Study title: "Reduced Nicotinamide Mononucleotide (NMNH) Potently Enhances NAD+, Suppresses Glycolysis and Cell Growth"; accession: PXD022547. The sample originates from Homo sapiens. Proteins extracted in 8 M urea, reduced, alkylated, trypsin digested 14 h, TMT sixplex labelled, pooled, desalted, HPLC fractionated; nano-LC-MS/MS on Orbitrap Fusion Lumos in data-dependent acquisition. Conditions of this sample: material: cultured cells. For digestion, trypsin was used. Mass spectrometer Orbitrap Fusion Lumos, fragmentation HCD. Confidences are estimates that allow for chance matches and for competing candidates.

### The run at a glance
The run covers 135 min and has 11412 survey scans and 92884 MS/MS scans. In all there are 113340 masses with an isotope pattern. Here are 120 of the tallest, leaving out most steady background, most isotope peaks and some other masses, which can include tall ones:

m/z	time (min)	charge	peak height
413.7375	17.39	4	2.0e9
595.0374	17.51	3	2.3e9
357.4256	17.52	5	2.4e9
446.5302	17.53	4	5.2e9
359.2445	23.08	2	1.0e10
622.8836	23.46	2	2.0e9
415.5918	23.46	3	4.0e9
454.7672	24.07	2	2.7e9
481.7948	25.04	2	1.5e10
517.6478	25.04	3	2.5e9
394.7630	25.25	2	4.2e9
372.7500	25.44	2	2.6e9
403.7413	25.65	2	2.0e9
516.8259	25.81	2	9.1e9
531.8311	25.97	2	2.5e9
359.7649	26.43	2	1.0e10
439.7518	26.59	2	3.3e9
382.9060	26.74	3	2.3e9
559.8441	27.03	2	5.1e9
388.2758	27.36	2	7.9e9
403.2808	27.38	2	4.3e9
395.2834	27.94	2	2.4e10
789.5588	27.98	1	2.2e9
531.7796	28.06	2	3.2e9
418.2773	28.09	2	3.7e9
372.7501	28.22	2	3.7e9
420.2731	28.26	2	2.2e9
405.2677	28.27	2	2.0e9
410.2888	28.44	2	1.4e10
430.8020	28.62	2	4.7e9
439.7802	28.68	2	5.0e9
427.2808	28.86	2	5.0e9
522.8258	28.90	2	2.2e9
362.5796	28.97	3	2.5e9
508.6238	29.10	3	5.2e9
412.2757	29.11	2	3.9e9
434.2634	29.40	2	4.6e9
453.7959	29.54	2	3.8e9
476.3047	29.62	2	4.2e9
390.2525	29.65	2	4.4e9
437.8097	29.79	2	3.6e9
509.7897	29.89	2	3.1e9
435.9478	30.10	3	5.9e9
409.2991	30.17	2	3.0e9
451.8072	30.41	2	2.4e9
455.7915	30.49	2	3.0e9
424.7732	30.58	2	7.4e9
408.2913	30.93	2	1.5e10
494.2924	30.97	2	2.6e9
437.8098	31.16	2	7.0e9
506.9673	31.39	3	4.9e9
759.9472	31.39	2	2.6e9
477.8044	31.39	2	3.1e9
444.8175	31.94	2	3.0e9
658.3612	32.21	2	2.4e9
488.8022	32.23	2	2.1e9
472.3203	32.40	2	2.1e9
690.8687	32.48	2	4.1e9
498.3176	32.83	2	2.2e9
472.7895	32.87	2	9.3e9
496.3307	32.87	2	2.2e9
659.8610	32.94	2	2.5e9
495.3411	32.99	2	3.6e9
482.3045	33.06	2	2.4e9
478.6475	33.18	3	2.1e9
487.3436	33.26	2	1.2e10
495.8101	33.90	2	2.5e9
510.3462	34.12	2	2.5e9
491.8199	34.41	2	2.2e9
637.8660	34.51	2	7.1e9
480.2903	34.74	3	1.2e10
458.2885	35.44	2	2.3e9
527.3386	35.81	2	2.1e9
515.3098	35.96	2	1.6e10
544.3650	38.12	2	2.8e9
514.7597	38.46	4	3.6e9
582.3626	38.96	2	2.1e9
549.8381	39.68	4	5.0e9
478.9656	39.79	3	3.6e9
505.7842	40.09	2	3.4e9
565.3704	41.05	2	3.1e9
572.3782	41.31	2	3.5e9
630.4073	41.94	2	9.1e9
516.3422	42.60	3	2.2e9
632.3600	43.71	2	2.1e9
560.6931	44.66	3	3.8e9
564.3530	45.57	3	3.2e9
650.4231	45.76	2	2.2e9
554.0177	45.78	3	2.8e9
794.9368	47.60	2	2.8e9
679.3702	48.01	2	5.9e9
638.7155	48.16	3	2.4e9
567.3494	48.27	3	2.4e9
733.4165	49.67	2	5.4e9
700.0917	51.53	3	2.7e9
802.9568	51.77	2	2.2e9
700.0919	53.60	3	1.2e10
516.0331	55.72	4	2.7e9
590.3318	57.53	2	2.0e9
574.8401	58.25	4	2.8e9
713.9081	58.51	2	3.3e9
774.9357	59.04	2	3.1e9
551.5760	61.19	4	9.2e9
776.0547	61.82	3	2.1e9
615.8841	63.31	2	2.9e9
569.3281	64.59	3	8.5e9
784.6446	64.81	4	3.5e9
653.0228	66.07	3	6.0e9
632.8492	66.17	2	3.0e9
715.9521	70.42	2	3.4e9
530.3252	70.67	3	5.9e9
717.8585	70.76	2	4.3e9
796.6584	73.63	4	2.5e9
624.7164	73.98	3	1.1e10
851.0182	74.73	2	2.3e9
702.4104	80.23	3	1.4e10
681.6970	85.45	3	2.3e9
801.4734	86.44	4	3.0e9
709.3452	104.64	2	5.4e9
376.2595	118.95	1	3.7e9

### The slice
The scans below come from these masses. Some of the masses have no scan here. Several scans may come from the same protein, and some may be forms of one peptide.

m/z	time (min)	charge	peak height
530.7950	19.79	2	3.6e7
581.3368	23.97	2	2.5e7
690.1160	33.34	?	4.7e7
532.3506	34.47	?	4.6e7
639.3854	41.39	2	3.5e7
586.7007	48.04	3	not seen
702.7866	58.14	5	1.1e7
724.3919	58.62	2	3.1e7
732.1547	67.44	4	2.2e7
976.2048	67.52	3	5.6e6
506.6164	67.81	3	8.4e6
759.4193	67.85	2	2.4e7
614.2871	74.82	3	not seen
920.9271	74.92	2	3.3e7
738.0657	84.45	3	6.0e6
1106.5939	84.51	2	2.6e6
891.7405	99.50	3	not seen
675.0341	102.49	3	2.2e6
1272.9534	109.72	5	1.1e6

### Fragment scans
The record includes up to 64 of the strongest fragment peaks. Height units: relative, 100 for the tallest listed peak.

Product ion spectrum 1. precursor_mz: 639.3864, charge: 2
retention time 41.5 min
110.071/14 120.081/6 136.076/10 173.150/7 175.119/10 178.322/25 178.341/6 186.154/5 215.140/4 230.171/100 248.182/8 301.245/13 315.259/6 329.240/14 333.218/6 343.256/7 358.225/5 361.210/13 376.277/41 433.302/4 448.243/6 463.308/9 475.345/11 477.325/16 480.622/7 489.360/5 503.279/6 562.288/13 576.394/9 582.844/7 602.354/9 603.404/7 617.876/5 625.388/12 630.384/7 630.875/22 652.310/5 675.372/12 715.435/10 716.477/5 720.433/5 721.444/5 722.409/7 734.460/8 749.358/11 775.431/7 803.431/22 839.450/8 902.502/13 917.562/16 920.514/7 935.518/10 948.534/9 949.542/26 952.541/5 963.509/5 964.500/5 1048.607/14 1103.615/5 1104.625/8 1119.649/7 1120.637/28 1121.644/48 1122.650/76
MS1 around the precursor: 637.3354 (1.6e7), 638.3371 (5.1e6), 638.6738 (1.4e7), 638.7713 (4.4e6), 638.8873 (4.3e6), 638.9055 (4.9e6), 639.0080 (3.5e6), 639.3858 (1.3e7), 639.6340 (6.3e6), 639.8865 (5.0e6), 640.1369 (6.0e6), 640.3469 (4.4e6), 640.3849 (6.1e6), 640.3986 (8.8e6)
Putative peptide: (tmt)-MSNLQVK(tmt)
Estimated probability: 99%
Other contenders: none found
From: Kinesin-like protein KIF14 (KIF14, Q15058)
Interpreted peaks:
y1 376.277
y2 475.345
y3 603.404
y6 917.562
b1 361.210
b2 448.243
b3 562.288
b4 675.372
b5 803.431
b6 902.502
a1 333.218
a5 775.431
prec-H2O^2+ 630.384
prec-NH3^2+ 630.875
tag ion 230.171

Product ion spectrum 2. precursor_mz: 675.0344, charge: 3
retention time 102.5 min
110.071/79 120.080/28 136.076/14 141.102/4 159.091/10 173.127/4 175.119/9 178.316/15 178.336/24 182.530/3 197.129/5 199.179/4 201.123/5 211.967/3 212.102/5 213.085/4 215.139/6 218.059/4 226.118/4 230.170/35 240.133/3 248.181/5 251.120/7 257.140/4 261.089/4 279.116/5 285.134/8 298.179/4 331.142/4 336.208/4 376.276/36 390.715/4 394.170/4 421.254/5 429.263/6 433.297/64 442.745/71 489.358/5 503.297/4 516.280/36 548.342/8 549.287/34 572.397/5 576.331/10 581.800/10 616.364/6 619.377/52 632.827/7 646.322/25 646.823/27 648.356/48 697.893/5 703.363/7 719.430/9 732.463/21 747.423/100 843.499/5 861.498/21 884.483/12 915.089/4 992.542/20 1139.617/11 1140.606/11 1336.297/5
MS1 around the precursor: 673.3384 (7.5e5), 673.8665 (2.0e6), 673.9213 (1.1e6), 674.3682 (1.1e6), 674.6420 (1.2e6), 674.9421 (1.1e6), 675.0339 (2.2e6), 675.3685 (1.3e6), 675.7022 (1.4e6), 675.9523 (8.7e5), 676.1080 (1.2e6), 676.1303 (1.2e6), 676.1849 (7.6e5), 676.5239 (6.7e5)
Putative peptide: (tmt)-FGDVVHFMELWGK(tmt)
Estimated probability: 99%
Other contenders: none found
From: Integrator complex subunit 9 (INTS9, Q9NV88)
Interpreted peaks:
y1 376.276
y2 433.297
y3 619.377
y4 732.463
y5 861.498
y6 992.542
y7 1139.617
b3 549.287
b4 648.356
b5 747.423
b6 884.483
b6^2+ 442.745
b7^2+ 516.280
b8^2+ 581.800
b9^2+ 646.322
y5-H2O 843.499
a5 719.430
FM-CO internal 251.120
HF-CO internal 257.140
ME internal 261.089
FM internal 279.116
HF internal 285.134
imm H 110.071
imm F 120.080
imm W 159.091
tag ion 230.170
b9^2+ isotope 646.823

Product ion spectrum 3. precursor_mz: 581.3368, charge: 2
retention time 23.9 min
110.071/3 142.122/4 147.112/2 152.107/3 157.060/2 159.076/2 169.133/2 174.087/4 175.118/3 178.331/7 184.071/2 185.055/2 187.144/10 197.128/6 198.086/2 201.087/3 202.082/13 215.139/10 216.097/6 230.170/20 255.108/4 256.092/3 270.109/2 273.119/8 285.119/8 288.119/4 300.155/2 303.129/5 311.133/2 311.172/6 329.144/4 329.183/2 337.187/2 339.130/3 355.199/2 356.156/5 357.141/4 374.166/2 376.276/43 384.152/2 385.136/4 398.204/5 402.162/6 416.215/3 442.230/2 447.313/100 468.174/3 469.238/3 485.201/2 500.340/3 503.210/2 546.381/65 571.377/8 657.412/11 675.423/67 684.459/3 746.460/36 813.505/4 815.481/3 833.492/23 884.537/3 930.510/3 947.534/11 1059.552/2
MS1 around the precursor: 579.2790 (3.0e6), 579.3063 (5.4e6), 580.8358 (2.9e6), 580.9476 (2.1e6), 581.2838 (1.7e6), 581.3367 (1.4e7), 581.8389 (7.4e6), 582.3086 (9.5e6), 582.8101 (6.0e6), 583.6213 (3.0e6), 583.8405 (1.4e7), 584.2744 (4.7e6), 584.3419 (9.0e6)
Putative peptide: LTNSAEVAK(tmt)
Estimated probability: 99%
Other contenders: none found
From: Heat shock 70 kDa protein 14 (HSPA14, Q0VDF9)
Interpreted peaks:
y1 376.276
y2 447.313
y3 546.381
y4 675.423
y5 746.460
y6 833.492
y7 947.534
b2 215.139
b3 329.183
b4 416.215
y4-H2O 657.412
y6-H2O 815.481
y7-NH3 930.510
b2-H2O 197.128
b3-H2O 311.172
b4-H2O 398.204
b5-H2O 469.238
a2 187.144
SA internal 159.076
NS-CO internal 174.087
NS-H2O internal 184.071
TN-H2O internal 198.086
AE internal 201.087
NS internal 202.082
TN internal 216.097
NSA-H2O internal 255.108
SAE-H2O internal 270.109
NSA internal 273.119
TNS-H2O internal 285.119
SAE internal 288.119
AEV internal 300.155
TNS internal 303.129
TNSA internal 374.166
NSAE internal 402.162
tag ion 230.170

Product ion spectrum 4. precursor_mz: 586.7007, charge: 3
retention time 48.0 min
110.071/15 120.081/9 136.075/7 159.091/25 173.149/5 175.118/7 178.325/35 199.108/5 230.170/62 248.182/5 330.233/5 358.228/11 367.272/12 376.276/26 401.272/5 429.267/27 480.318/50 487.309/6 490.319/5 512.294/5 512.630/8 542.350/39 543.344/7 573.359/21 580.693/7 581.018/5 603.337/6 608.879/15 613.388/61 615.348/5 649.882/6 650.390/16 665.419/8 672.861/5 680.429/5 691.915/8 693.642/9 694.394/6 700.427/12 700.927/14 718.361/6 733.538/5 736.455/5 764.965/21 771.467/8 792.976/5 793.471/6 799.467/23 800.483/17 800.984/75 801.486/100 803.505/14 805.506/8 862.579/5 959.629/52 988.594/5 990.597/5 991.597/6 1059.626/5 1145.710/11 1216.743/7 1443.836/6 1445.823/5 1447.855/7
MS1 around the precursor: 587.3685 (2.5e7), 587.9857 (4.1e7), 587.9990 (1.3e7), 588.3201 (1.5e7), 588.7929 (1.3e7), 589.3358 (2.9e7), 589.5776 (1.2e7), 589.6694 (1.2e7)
Putative peptide: (tmt)-GAAIAWPEK(tmt)K(tmt)
Estimated probability: 99%
Other contenders: none found
From: Calmodulin-regulated spectrin-associated protein 1 (CAMSAP1, Q5T5Y3)
Interpreted peaks:
y1 376.276
y2 733.538
y2^2+ 367.272
y3 862.579
y4 959.629
y4^2+ 480.318
y5 1145.710
y5^2+ 573.359
y6 1216.743
y6^2+ 608.879
y7^2+ 665.419
y9^2+ 736.455
b2 358.228
b3 429.267
b4 542.350
b5 613.388
b6 799.467
b9^2+ 691.915
a2 330.233
a3 401.272
a6 771.467
prec-H2O^3+ 580.693
EK(tmt) internal 487.309
imm W 159.091
tag ion 230.170

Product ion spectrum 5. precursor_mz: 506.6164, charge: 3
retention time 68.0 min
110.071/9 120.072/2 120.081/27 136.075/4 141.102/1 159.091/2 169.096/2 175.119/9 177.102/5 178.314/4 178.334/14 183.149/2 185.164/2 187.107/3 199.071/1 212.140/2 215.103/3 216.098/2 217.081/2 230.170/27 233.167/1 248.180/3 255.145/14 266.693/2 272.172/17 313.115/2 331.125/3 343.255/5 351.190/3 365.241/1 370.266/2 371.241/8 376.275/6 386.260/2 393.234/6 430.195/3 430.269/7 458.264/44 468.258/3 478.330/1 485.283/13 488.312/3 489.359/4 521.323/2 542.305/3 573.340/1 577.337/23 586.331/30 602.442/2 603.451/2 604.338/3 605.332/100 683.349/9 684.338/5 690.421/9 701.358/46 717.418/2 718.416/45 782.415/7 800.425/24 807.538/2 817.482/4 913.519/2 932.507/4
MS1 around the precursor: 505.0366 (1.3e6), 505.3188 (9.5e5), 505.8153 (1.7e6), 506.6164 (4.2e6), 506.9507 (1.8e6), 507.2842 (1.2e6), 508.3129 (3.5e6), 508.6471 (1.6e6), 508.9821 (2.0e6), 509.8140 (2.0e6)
Putative peptide: (tmt)-PMFIVN(deam)TNVPR
Estimated probability: 99%
Other contenders: none found
From: Macrophage migration inhibitory factor (MIF, P14174)
Interpreted peaks:
y1 175.119
y2 272.172
y3 371.241
y4 485.283
y5 586.331
y6 701.358
y7 800.425
y8 913.519
b2 458.264
b3 605.332
b4 718.416
b5 817.482
b6 932.507
y2-NH3 255.145
y4-NH3 468.258
y6-H2O 683.349
y6-NH3 684.338
y7-H2O 782.415
a2 430.269
a3 577.337
a4 690.421
VN(deam)-CO internal 187.107
N(deam)T-H2O internal 199.071
VN(deam) internal 215.103
TN internal 216.098
N(deam)T internal 217.081
N(deam)TN-H2O internal 313.115
N(deam)TN internal 331.125
VN(deam)TN internal 430.195
imm F 120.081
tag ion 230.170

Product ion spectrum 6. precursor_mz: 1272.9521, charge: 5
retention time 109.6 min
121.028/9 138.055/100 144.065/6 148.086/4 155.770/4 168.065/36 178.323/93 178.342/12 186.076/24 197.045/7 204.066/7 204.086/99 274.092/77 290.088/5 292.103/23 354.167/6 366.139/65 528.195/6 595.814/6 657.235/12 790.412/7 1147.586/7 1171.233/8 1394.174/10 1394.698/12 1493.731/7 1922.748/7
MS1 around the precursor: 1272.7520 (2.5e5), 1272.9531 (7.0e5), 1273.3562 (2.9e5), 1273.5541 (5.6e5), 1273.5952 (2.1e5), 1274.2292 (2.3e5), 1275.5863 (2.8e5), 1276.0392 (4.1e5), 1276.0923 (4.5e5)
Putative peptide: unknown

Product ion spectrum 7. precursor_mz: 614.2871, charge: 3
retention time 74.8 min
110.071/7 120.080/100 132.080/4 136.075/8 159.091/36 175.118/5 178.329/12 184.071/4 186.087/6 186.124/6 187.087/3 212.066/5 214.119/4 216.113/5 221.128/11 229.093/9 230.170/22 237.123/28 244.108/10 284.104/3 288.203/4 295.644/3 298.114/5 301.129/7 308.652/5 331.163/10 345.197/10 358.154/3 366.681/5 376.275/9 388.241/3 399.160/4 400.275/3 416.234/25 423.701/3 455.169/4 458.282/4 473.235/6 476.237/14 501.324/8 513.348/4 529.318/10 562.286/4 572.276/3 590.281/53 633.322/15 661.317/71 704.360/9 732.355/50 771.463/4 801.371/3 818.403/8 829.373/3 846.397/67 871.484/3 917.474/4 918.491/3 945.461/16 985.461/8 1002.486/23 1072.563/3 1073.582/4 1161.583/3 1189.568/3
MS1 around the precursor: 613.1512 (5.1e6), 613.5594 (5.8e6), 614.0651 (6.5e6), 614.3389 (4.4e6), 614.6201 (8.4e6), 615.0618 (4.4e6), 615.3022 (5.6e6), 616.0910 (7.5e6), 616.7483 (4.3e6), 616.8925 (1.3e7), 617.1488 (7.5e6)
Putative peptide: (tmt)-DMNAANVGWNNSTFA
Estimated probability: 99%
Other contenders: none found
From: Macrophage migration inhibitory factor (MIF, P14174)
Interpreted peaks:
y2 237.123
b1 345.197
b2 476.237
b3 590.281
b4 661.317
b5 732.355
b6 846.397
b7 945.461
b8 1002.486
b6-NH3 829.373
b8-NH3 985.461
a3 562.286
a4 633.322
a5 704.360
a6 818.403
a7 917.474
NA internal 186.087
NV-CO internal 186.124
NV internal 214.119
GW-CO internal 216.113
NN internal 229.093
GW internal 244.108
WN internal 301.129
imm F 120.080
imm W 159.091
tag ion 230.170

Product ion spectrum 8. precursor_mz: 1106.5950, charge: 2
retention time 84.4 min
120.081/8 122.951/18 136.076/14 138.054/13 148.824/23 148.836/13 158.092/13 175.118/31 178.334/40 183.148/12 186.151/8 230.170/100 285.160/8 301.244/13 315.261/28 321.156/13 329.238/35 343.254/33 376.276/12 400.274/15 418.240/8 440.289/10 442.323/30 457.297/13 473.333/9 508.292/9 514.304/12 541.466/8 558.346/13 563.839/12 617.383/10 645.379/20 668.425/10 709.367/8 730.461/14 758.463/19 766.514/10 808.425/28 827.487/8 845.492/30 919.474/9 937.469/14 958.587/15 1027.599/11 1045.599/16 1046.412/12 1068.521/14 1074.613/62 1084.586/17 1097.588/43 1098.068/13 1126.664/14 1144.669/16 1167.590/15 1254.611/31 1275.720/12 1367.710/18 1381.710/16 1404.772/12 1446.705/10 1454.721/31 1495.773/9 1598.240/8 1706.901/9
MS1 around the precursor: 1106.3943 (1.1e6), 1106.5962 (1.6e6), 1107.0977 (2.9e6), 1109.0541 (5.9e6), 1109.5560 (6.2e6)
Putative peptide: (tmt)-LGGTSLSLSVMEVNSGIYR
Estimated probability: 99%
Other contenders: none found
From: Heat shock 70 kDa protein 14 (HSPA14, Q0VDF9)
Interpreted peaks:
y1 175.118
y4 508.292
y6 709.367
y7 808.425
y8 937.469
y9 1068.521
y10 1167.590
y11 1254.611
y12 1367.710
y13 1454.721
b1 343.254
b2 400.274
b3 457.297
b4 558.346
b5 645.379
b6 758.463
b7 845.492
b8 958.587
b9 1045.599
b10 1144.669
b11 1275.720
b12 1404.772
y1-NH3 158.092
y2-NH3 321.156
y8-H2O 919.474
b7-H2O 827.487
b9-H2O 1027.599
b10-H2O 1126.664
a1 315.261
a5 617.383
prec-H2O^2+ 1097.588
prec-NH3^2+ 1098.068
imm Y 136.076
tag ion 230.170

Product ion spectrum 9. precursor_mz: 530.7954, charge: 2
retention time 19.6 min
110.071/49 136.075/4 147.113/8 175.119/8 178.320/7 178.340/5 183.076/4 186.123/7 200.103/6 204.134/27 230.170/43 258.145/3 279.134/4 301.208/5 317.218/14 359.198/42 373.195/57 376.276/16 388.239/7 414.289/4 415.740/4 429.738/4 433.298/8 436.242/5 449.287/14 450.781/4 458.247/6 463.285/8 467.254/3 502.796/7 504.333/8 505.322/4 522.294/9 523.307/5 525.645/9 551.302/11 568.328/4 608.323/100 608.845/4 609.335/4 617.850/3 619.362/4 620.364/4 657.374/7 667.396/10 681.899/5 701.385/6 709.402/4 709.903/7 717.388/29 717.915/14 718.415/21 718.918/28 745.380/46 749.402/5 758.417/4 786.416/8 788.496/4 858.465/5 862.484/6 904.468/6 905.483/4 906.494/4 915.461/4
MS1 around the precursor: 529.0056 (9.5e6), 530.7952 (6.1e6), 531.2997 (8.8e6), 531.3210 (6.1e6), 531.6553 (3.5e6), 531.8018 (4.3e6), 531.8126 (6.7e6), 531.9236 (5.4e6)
Putative peptide: no peptide assigned

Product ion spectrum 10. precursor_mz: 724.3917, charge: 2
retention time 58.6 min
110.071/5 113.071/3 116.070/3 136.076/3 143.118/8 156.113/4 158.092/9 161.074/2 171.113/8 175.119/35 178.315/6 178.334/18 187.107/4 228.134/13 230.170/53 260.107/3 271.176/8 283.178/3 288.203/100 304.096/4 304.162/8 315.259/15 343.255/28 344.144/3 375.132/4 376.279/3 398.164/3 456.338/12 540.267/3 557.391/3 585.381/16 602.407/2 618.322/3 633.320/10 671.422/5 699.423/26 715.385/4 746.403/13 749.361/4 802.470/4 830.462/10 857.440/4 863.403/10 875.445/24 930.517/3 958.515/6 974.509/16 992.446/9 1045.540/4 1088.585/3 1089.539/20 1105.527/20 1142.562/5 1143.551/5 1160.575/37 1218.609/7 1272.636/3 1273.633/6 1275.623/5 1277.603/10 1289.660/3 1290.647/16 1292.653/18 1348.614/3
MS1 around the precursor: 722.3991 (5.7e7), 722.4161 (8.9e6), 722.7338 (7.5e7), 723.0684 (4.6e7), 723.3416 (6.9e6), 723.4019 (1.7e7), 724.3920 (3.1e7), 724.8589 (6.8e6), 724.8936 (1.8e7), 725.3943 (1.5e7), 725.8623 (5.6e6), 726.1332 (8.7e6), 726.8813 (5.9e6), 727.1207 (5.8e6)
Putative peptide: (tmt)-LLENMQSDLR
Estimated probability: 99%
Other contenders: none found
From: Protein MON2 homolog (MON2, Q7Z3U7)
Interpreted peaks:
y1 175.119
y2 288.203
y5 618.322
y6 749.361
y7 863.403
y8 992.446
y9 1105.527
b1 343.255
b2 456.338
b3 585.381
b4 699.423
b5 830.462
b6 958.515
b8 1160.575
y1-NH3 158.092
y2-NH3 271.176
b8-H2O 1142.562
b8-NH3 1143.551
a1 315.259
a3 557.391
a5 802.470
prec-H2O^2+ 715.385
MQ internal 260.107
ENM internal 375.132
tag ion 230.170

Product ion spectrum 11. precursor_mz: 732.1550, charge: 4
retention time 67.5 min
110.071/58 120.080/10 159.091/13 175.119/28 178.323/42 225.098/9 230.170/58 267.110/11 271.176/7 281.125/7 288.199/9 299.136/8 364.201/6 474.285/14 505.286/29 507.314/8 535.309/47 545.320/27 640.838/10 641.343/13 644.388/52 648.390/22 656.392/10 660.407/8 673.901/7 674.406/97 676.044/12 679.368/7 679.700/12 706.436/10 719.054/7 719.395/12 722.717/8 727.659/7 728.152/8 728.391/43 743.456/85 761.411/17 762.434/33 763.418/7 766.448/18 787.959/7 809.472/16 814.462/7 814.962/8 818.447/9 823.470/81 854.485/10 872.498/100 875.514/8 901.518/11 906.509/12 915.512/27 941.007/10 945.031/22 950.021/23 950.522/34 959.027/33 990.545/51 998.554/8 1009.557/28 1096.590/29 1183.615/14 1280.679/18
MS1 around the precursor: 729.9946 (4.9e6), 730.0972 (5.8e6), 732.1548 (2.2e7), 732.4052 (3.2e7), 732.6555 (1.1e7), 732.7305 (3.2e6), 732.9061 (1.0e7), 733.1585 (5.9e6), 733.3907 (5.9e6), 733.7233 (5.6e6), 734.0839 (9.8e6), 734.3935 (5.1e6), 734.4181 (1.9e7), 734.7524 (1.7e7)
Putative peptide: (tmt)-TGFINLDK(tmt)PSNPSSHEVVAWIR
Estimated probability: 99%
Other contenders: none found
From: H/ACA ribonucleoprotein complex subunit DKC1 (DKC1, O60832)
Interpreted peaks:
y1 175.119
y2 288.199
y3 474.285
y4 545.320
y5 644.388
y6 743.456
y7 872.498
y8 1009.557
y8^2+ 505.286
y9 1096.590
y10 1183.615
y11 1280.679
y11^2+ 640.838
b3 535.309
b4 648.390
b5 762.434
b6 875.514
b7 990.545
b8^2+ 674.406
b10^2+ 766.448
b11^2+ 823.470
b13^2+ 915.512
b14^2+ 959.027
b16^3+ 728.391
b17^3+ 761.411
y2-NH3 271.176
y7-H2O 854.485
b11-H2O^2+ 814.462
b11-NH3^2+ 814.962
b13-H2O^2+ 906.509
b14-H2O^2+ 950.021
b14-NH3^2+ 950.522
a3 507.314
prec-H2O^4+ 727.659
SH internal 225.098
HE internal 267.110
PSN-H2O internal 281.125
PSN internal 299.136
K(tmt)PSN internal 656.392
imm H 110.071
imm F 120.080
imm W 159.091
tag ion 230.170
y11^2+ isotope 641.343

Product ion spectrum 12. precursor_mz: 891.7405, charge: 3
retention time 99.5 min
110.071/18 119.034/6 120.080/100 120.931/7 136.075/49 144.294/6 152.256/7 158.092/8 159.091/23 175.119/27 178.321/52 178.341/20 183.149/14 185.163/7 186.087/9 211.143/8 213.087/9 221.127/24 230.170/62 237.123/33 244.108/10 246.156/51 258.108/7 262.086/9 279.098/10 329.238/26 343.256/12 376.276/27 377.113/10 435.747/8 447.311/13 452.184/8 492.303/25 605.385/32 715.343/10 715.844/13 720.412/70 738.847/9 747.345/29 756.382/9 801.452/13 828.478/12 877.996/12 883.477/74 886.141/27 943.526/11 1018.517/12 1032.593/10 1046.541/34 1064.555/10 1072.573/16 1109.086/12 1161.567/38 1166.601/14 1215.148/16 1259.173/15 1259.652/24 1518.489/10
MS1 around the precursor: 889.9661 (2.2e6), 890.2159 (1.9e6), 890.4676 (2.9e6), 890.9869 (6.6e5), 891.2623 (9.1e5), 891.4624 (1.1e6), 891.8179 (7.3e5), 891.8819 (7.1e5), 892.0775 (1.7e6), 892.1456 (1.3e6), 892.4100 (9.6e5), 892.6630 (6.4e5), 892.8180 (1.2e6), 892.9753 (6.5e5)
Putative peptide: (tmt)-VYIN(deam)YYDM(ox)NAANVGWNNSTFA
Estimated probability: 90%
Other contenders: none found
From: Macrophage migration inhibitory factor (MIF, P14174)
Interpreted peaks:
y2 237.123
b1 329.238
b2 492.303
b3 605.385
b4 720.412
b5 883.477
b6 1046.541
b7 1161.567
NA-CO internal 158.092
NA internal 186.087
GW internal 244.108
M(ox)N internal 262.086
N(deam)Y internal 279.098
DM(ox)N internal 377.113
imm F 120.080
imm Y 136.075
imm W 159.091
tag ion 230.170

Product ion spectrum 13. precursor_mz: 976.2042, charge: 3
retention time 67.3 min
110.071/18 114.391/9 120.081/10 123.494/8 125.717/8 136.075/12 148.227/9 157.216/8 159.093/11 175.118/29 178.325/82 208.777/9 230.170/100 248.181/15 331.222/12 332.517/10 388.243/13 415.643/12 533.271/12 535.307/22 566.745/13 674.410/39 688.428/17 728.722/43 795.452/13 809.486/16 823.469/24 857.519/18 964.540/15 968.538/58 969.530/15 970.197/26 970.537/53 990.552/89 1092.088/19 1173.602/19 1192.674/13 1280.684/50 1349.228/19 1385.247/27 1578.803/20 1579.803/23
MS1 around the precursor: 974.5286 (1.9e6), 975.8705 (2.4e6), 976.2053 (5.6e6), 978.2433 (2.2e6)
Putative peptide: (tmt)-TGFINLDK(tmt)PSNPSSHEVVAWIR picked at isotope +1
Estimated probability: 90%
Other contenders: none found
From: H/ACA ribonucleoprotein complex subunit DKC1 (DKC1, O60832)
Interpreted peaks:
y1 175.118
y11 1280.684
y14 1578.803
y15^2+ 968.538
b1 331.222
b2 388.243
b3 535.307
b7 990.552
b8^2+ 674.410
b11^2+ 823.469
b16^2+ 1092.088
b6-H2O 857.519
prec-NH3^3+ 970.197
imm H 110.071
imm F 120.081
imm W 159.093
tag ion 230.170
prec-NH3^3+ isotope 970.537
y14 isotope 1579.803

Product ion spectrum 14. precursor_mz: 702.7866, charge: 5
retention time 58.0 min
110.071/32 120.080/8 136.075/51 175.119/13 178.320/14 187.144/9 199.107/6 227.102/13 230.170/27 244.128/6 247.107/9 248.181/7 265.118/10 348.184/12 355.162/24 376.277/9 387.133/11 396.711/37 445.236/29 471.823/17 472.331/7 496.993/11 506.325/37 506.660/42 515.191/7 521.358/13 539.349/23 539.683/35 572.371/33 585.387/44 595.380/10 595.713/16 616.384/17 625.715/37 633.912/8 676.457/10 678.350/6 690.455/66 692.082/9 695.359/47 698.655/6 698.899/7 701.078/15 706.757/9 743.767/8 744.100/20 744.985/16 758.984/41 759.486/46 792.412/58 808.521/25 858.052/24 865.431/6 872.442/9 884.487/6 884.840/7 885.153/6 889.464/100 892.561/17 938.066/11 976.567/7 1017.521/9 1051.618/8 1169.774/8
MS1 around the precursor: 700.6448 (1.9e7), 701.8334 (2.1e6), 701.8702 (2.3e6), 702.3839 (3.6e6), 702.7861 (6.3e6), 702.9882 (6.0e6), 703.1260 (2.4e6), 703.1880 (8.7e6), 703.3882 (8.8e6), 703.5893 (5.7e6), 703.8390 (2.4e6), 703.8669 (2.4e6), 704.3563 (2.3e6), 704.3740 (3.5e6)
Putative peptide: (tmt)-LLK(tmt)EVQPLHVVC(cam)PEQYTQPPPAQSHR
Estimated probability: 99%
Other contenders: none found
From: Integrator complex subunit 9 (INTS9, Q9NV88)
Interpreted peaks:
y1 175.119
y6 695.359
y6^2+ 348.184
y7 792.412
y7^2+ 396.711
y8 889.464
y8^2+ 445.236
y9 1017.521
b4^2+ 471.823
b5^2+ 521.358
b6 1169.774
b6^2+ 585.387
b7^2+ 633.912
b8^2+ 690.455
b9^2+ 758.984
b9^3+ 506.325
b10^2+ 808.521
b10^3+ 539.349
b11^2+ 858.052
b11^3+ 572.371
b12^2+ 938.066
b12^3+ 625.715
b14^3+ 701.078
b15^3+ 743.767
y8-NH3 872.442
PE-CO internal 199.107
PE internal 227.102
YT-H2O internal 247.107
YT internal 265.118
PEQ internal 355.162
C(cam)PE internal 387.133
C(cam)PEQ internal 515.191
imm H 110.071
imm Y 136.075
tag ion 230.170
b9^3+ isotope 506.660
b10^3+ isotope 539.683
b15^3+ isotope 744.100
b9^2+ isotope 759.486

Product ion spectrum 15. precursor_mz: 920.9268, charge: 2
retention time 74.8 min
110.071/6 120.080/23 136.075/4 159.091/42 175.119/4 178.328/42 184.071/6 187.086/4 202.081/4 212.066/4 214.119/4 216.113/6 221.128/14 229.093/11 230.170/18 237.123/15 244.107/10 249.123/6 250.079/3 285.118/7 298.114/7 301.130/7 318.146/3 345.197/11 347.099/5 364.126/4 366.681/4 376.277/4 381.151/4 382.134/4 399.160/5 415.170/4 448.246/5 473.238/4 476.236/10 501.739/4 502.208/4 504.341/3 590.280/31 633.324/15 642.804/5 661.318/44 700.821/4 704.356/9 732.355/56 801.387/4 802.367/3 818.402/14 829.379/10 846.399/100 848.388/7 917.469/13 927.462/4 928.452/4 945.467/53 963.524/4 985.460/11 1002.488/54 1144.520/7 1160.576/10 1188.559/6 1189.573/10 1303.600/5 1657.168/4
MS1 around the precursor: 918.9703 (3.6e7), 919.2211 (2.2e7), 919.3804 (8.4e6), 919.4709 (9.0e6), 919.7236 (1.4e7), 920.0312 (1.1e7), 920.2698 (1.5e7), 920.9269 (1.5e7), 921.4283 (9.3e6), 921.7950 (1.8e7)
Same neutral mass as scan 7, at another charge and at about the same time. The peaks in common include that scan's b2, b3, b4, b5, b6, b7, b8 and y2.
Putative peptide: (tmt)-DMNAANVGWNNSTFA
Estimated probability: 99%
Other contenders: none found
From: Macrophage migration inhibitory factor (MIF, P14174)
Interpreted peaks:
y2 237.123
b1 345.197
b2 476.236
b3 590.280
b4 661.318
b5 732.355
b6 846.399
b7 945.467
b8 1002.488
b9 1188.559
b6-NH3 829.379
b7-H2O 927.462
b8-NH3 985.460
a2 448.246
a4 633.324
a5 704.356
a6 818.402
a7 917.469
a9 1160.576
NS-H2O internal 184.071
NS internal 202.081
NV internal 214.119
GW-CO internal 216.113
TF-CO internal 221.128
NN internal 229.093
GW internal 244.107
TF internal 249.123
WN internal 301.130
WNN internal 415.170
WNNS internal 502.208
imm F 120.080
imm W 159.091
tag ion 230.170

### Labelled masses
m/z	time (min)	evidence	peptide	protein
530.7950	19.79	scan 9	unassigned	-
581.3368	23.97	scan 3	LTNSAEVAK(tmt)	HSPA14
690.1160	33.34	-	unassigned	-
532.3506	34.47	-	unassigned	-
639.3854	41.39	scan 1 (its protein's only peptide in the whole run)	(tmt)-MSNLQVK(tmt)	KIF14 (rests on one peptide)
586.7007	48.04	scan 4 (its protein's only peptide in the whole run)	(tmt)-GAAIAWPEK(tmt)K(tmt)	CAMSAP1 (rests on one peptide)
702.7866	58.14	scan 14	(tmt)-LLK(tmt)EVQPLHVVC(cam)PEQYTQPPPAQSHR	INTS9
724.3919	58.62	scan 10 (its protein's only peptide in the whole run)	(tmt)-LLENMQSDLR	MON2 (rests on one peptide)
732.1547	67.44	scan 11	(tmt)-TGFINLDK(tmt)PSNPSSHEVVAWIR	DKC1
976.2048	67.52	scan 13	(tmt)-TGFINLDK(tmt)PSNPSSHEVVAWIR picked at isotope +1	DKC1
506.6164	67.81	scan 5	(tmt)-PMFIVN(deam)TNVPR	MIF
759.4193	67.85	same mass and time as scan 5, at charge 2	(tmt)-PMFIVN(deam)TNVPR	MIF
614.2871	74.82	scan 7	(tmt)-DMNAANVGWNNSTFA	MIF
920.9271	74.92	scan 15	(tmt)-DMNAANVGWNNSTFA	MIF
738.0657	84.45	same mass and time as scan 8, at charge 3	(tmt)-LGGTSLSLSVMEVNSGIYR	HSPA14
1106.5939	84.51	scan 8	(tmt)-LGGTSLSLSVMEVNSGIYR	HSPA14
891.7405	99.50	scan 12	(tmt)-VYIN(deam)YYDM(ox)NAANVGWNNSTFA	MIF
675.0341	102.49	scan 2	(tmt)-FGDVVHFMELWGK(tmt)	INTS9
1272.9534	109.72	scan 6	unassigned	-

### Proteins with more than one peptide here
- Scans 2 and 14: 2 peptides of Integrator complex subunit 9 (INTS9, Q9NV88). These scans cover residues 402-414 and 460-485 of its 658 residues.
- Scans 3 and 8: 2 peptides of Heat shock 70 kDa protein 14 (HSPA14, Q0VDF9). These scans cover residues 198-216 and 261-269 of its 509 residues.
- Scans 5, 7, 12 and 15: 3 peptides of Macrophage migration inhibitory factor (MIF, P14174). These scans cover residues 2-12 and 95-115 of its 115 residues.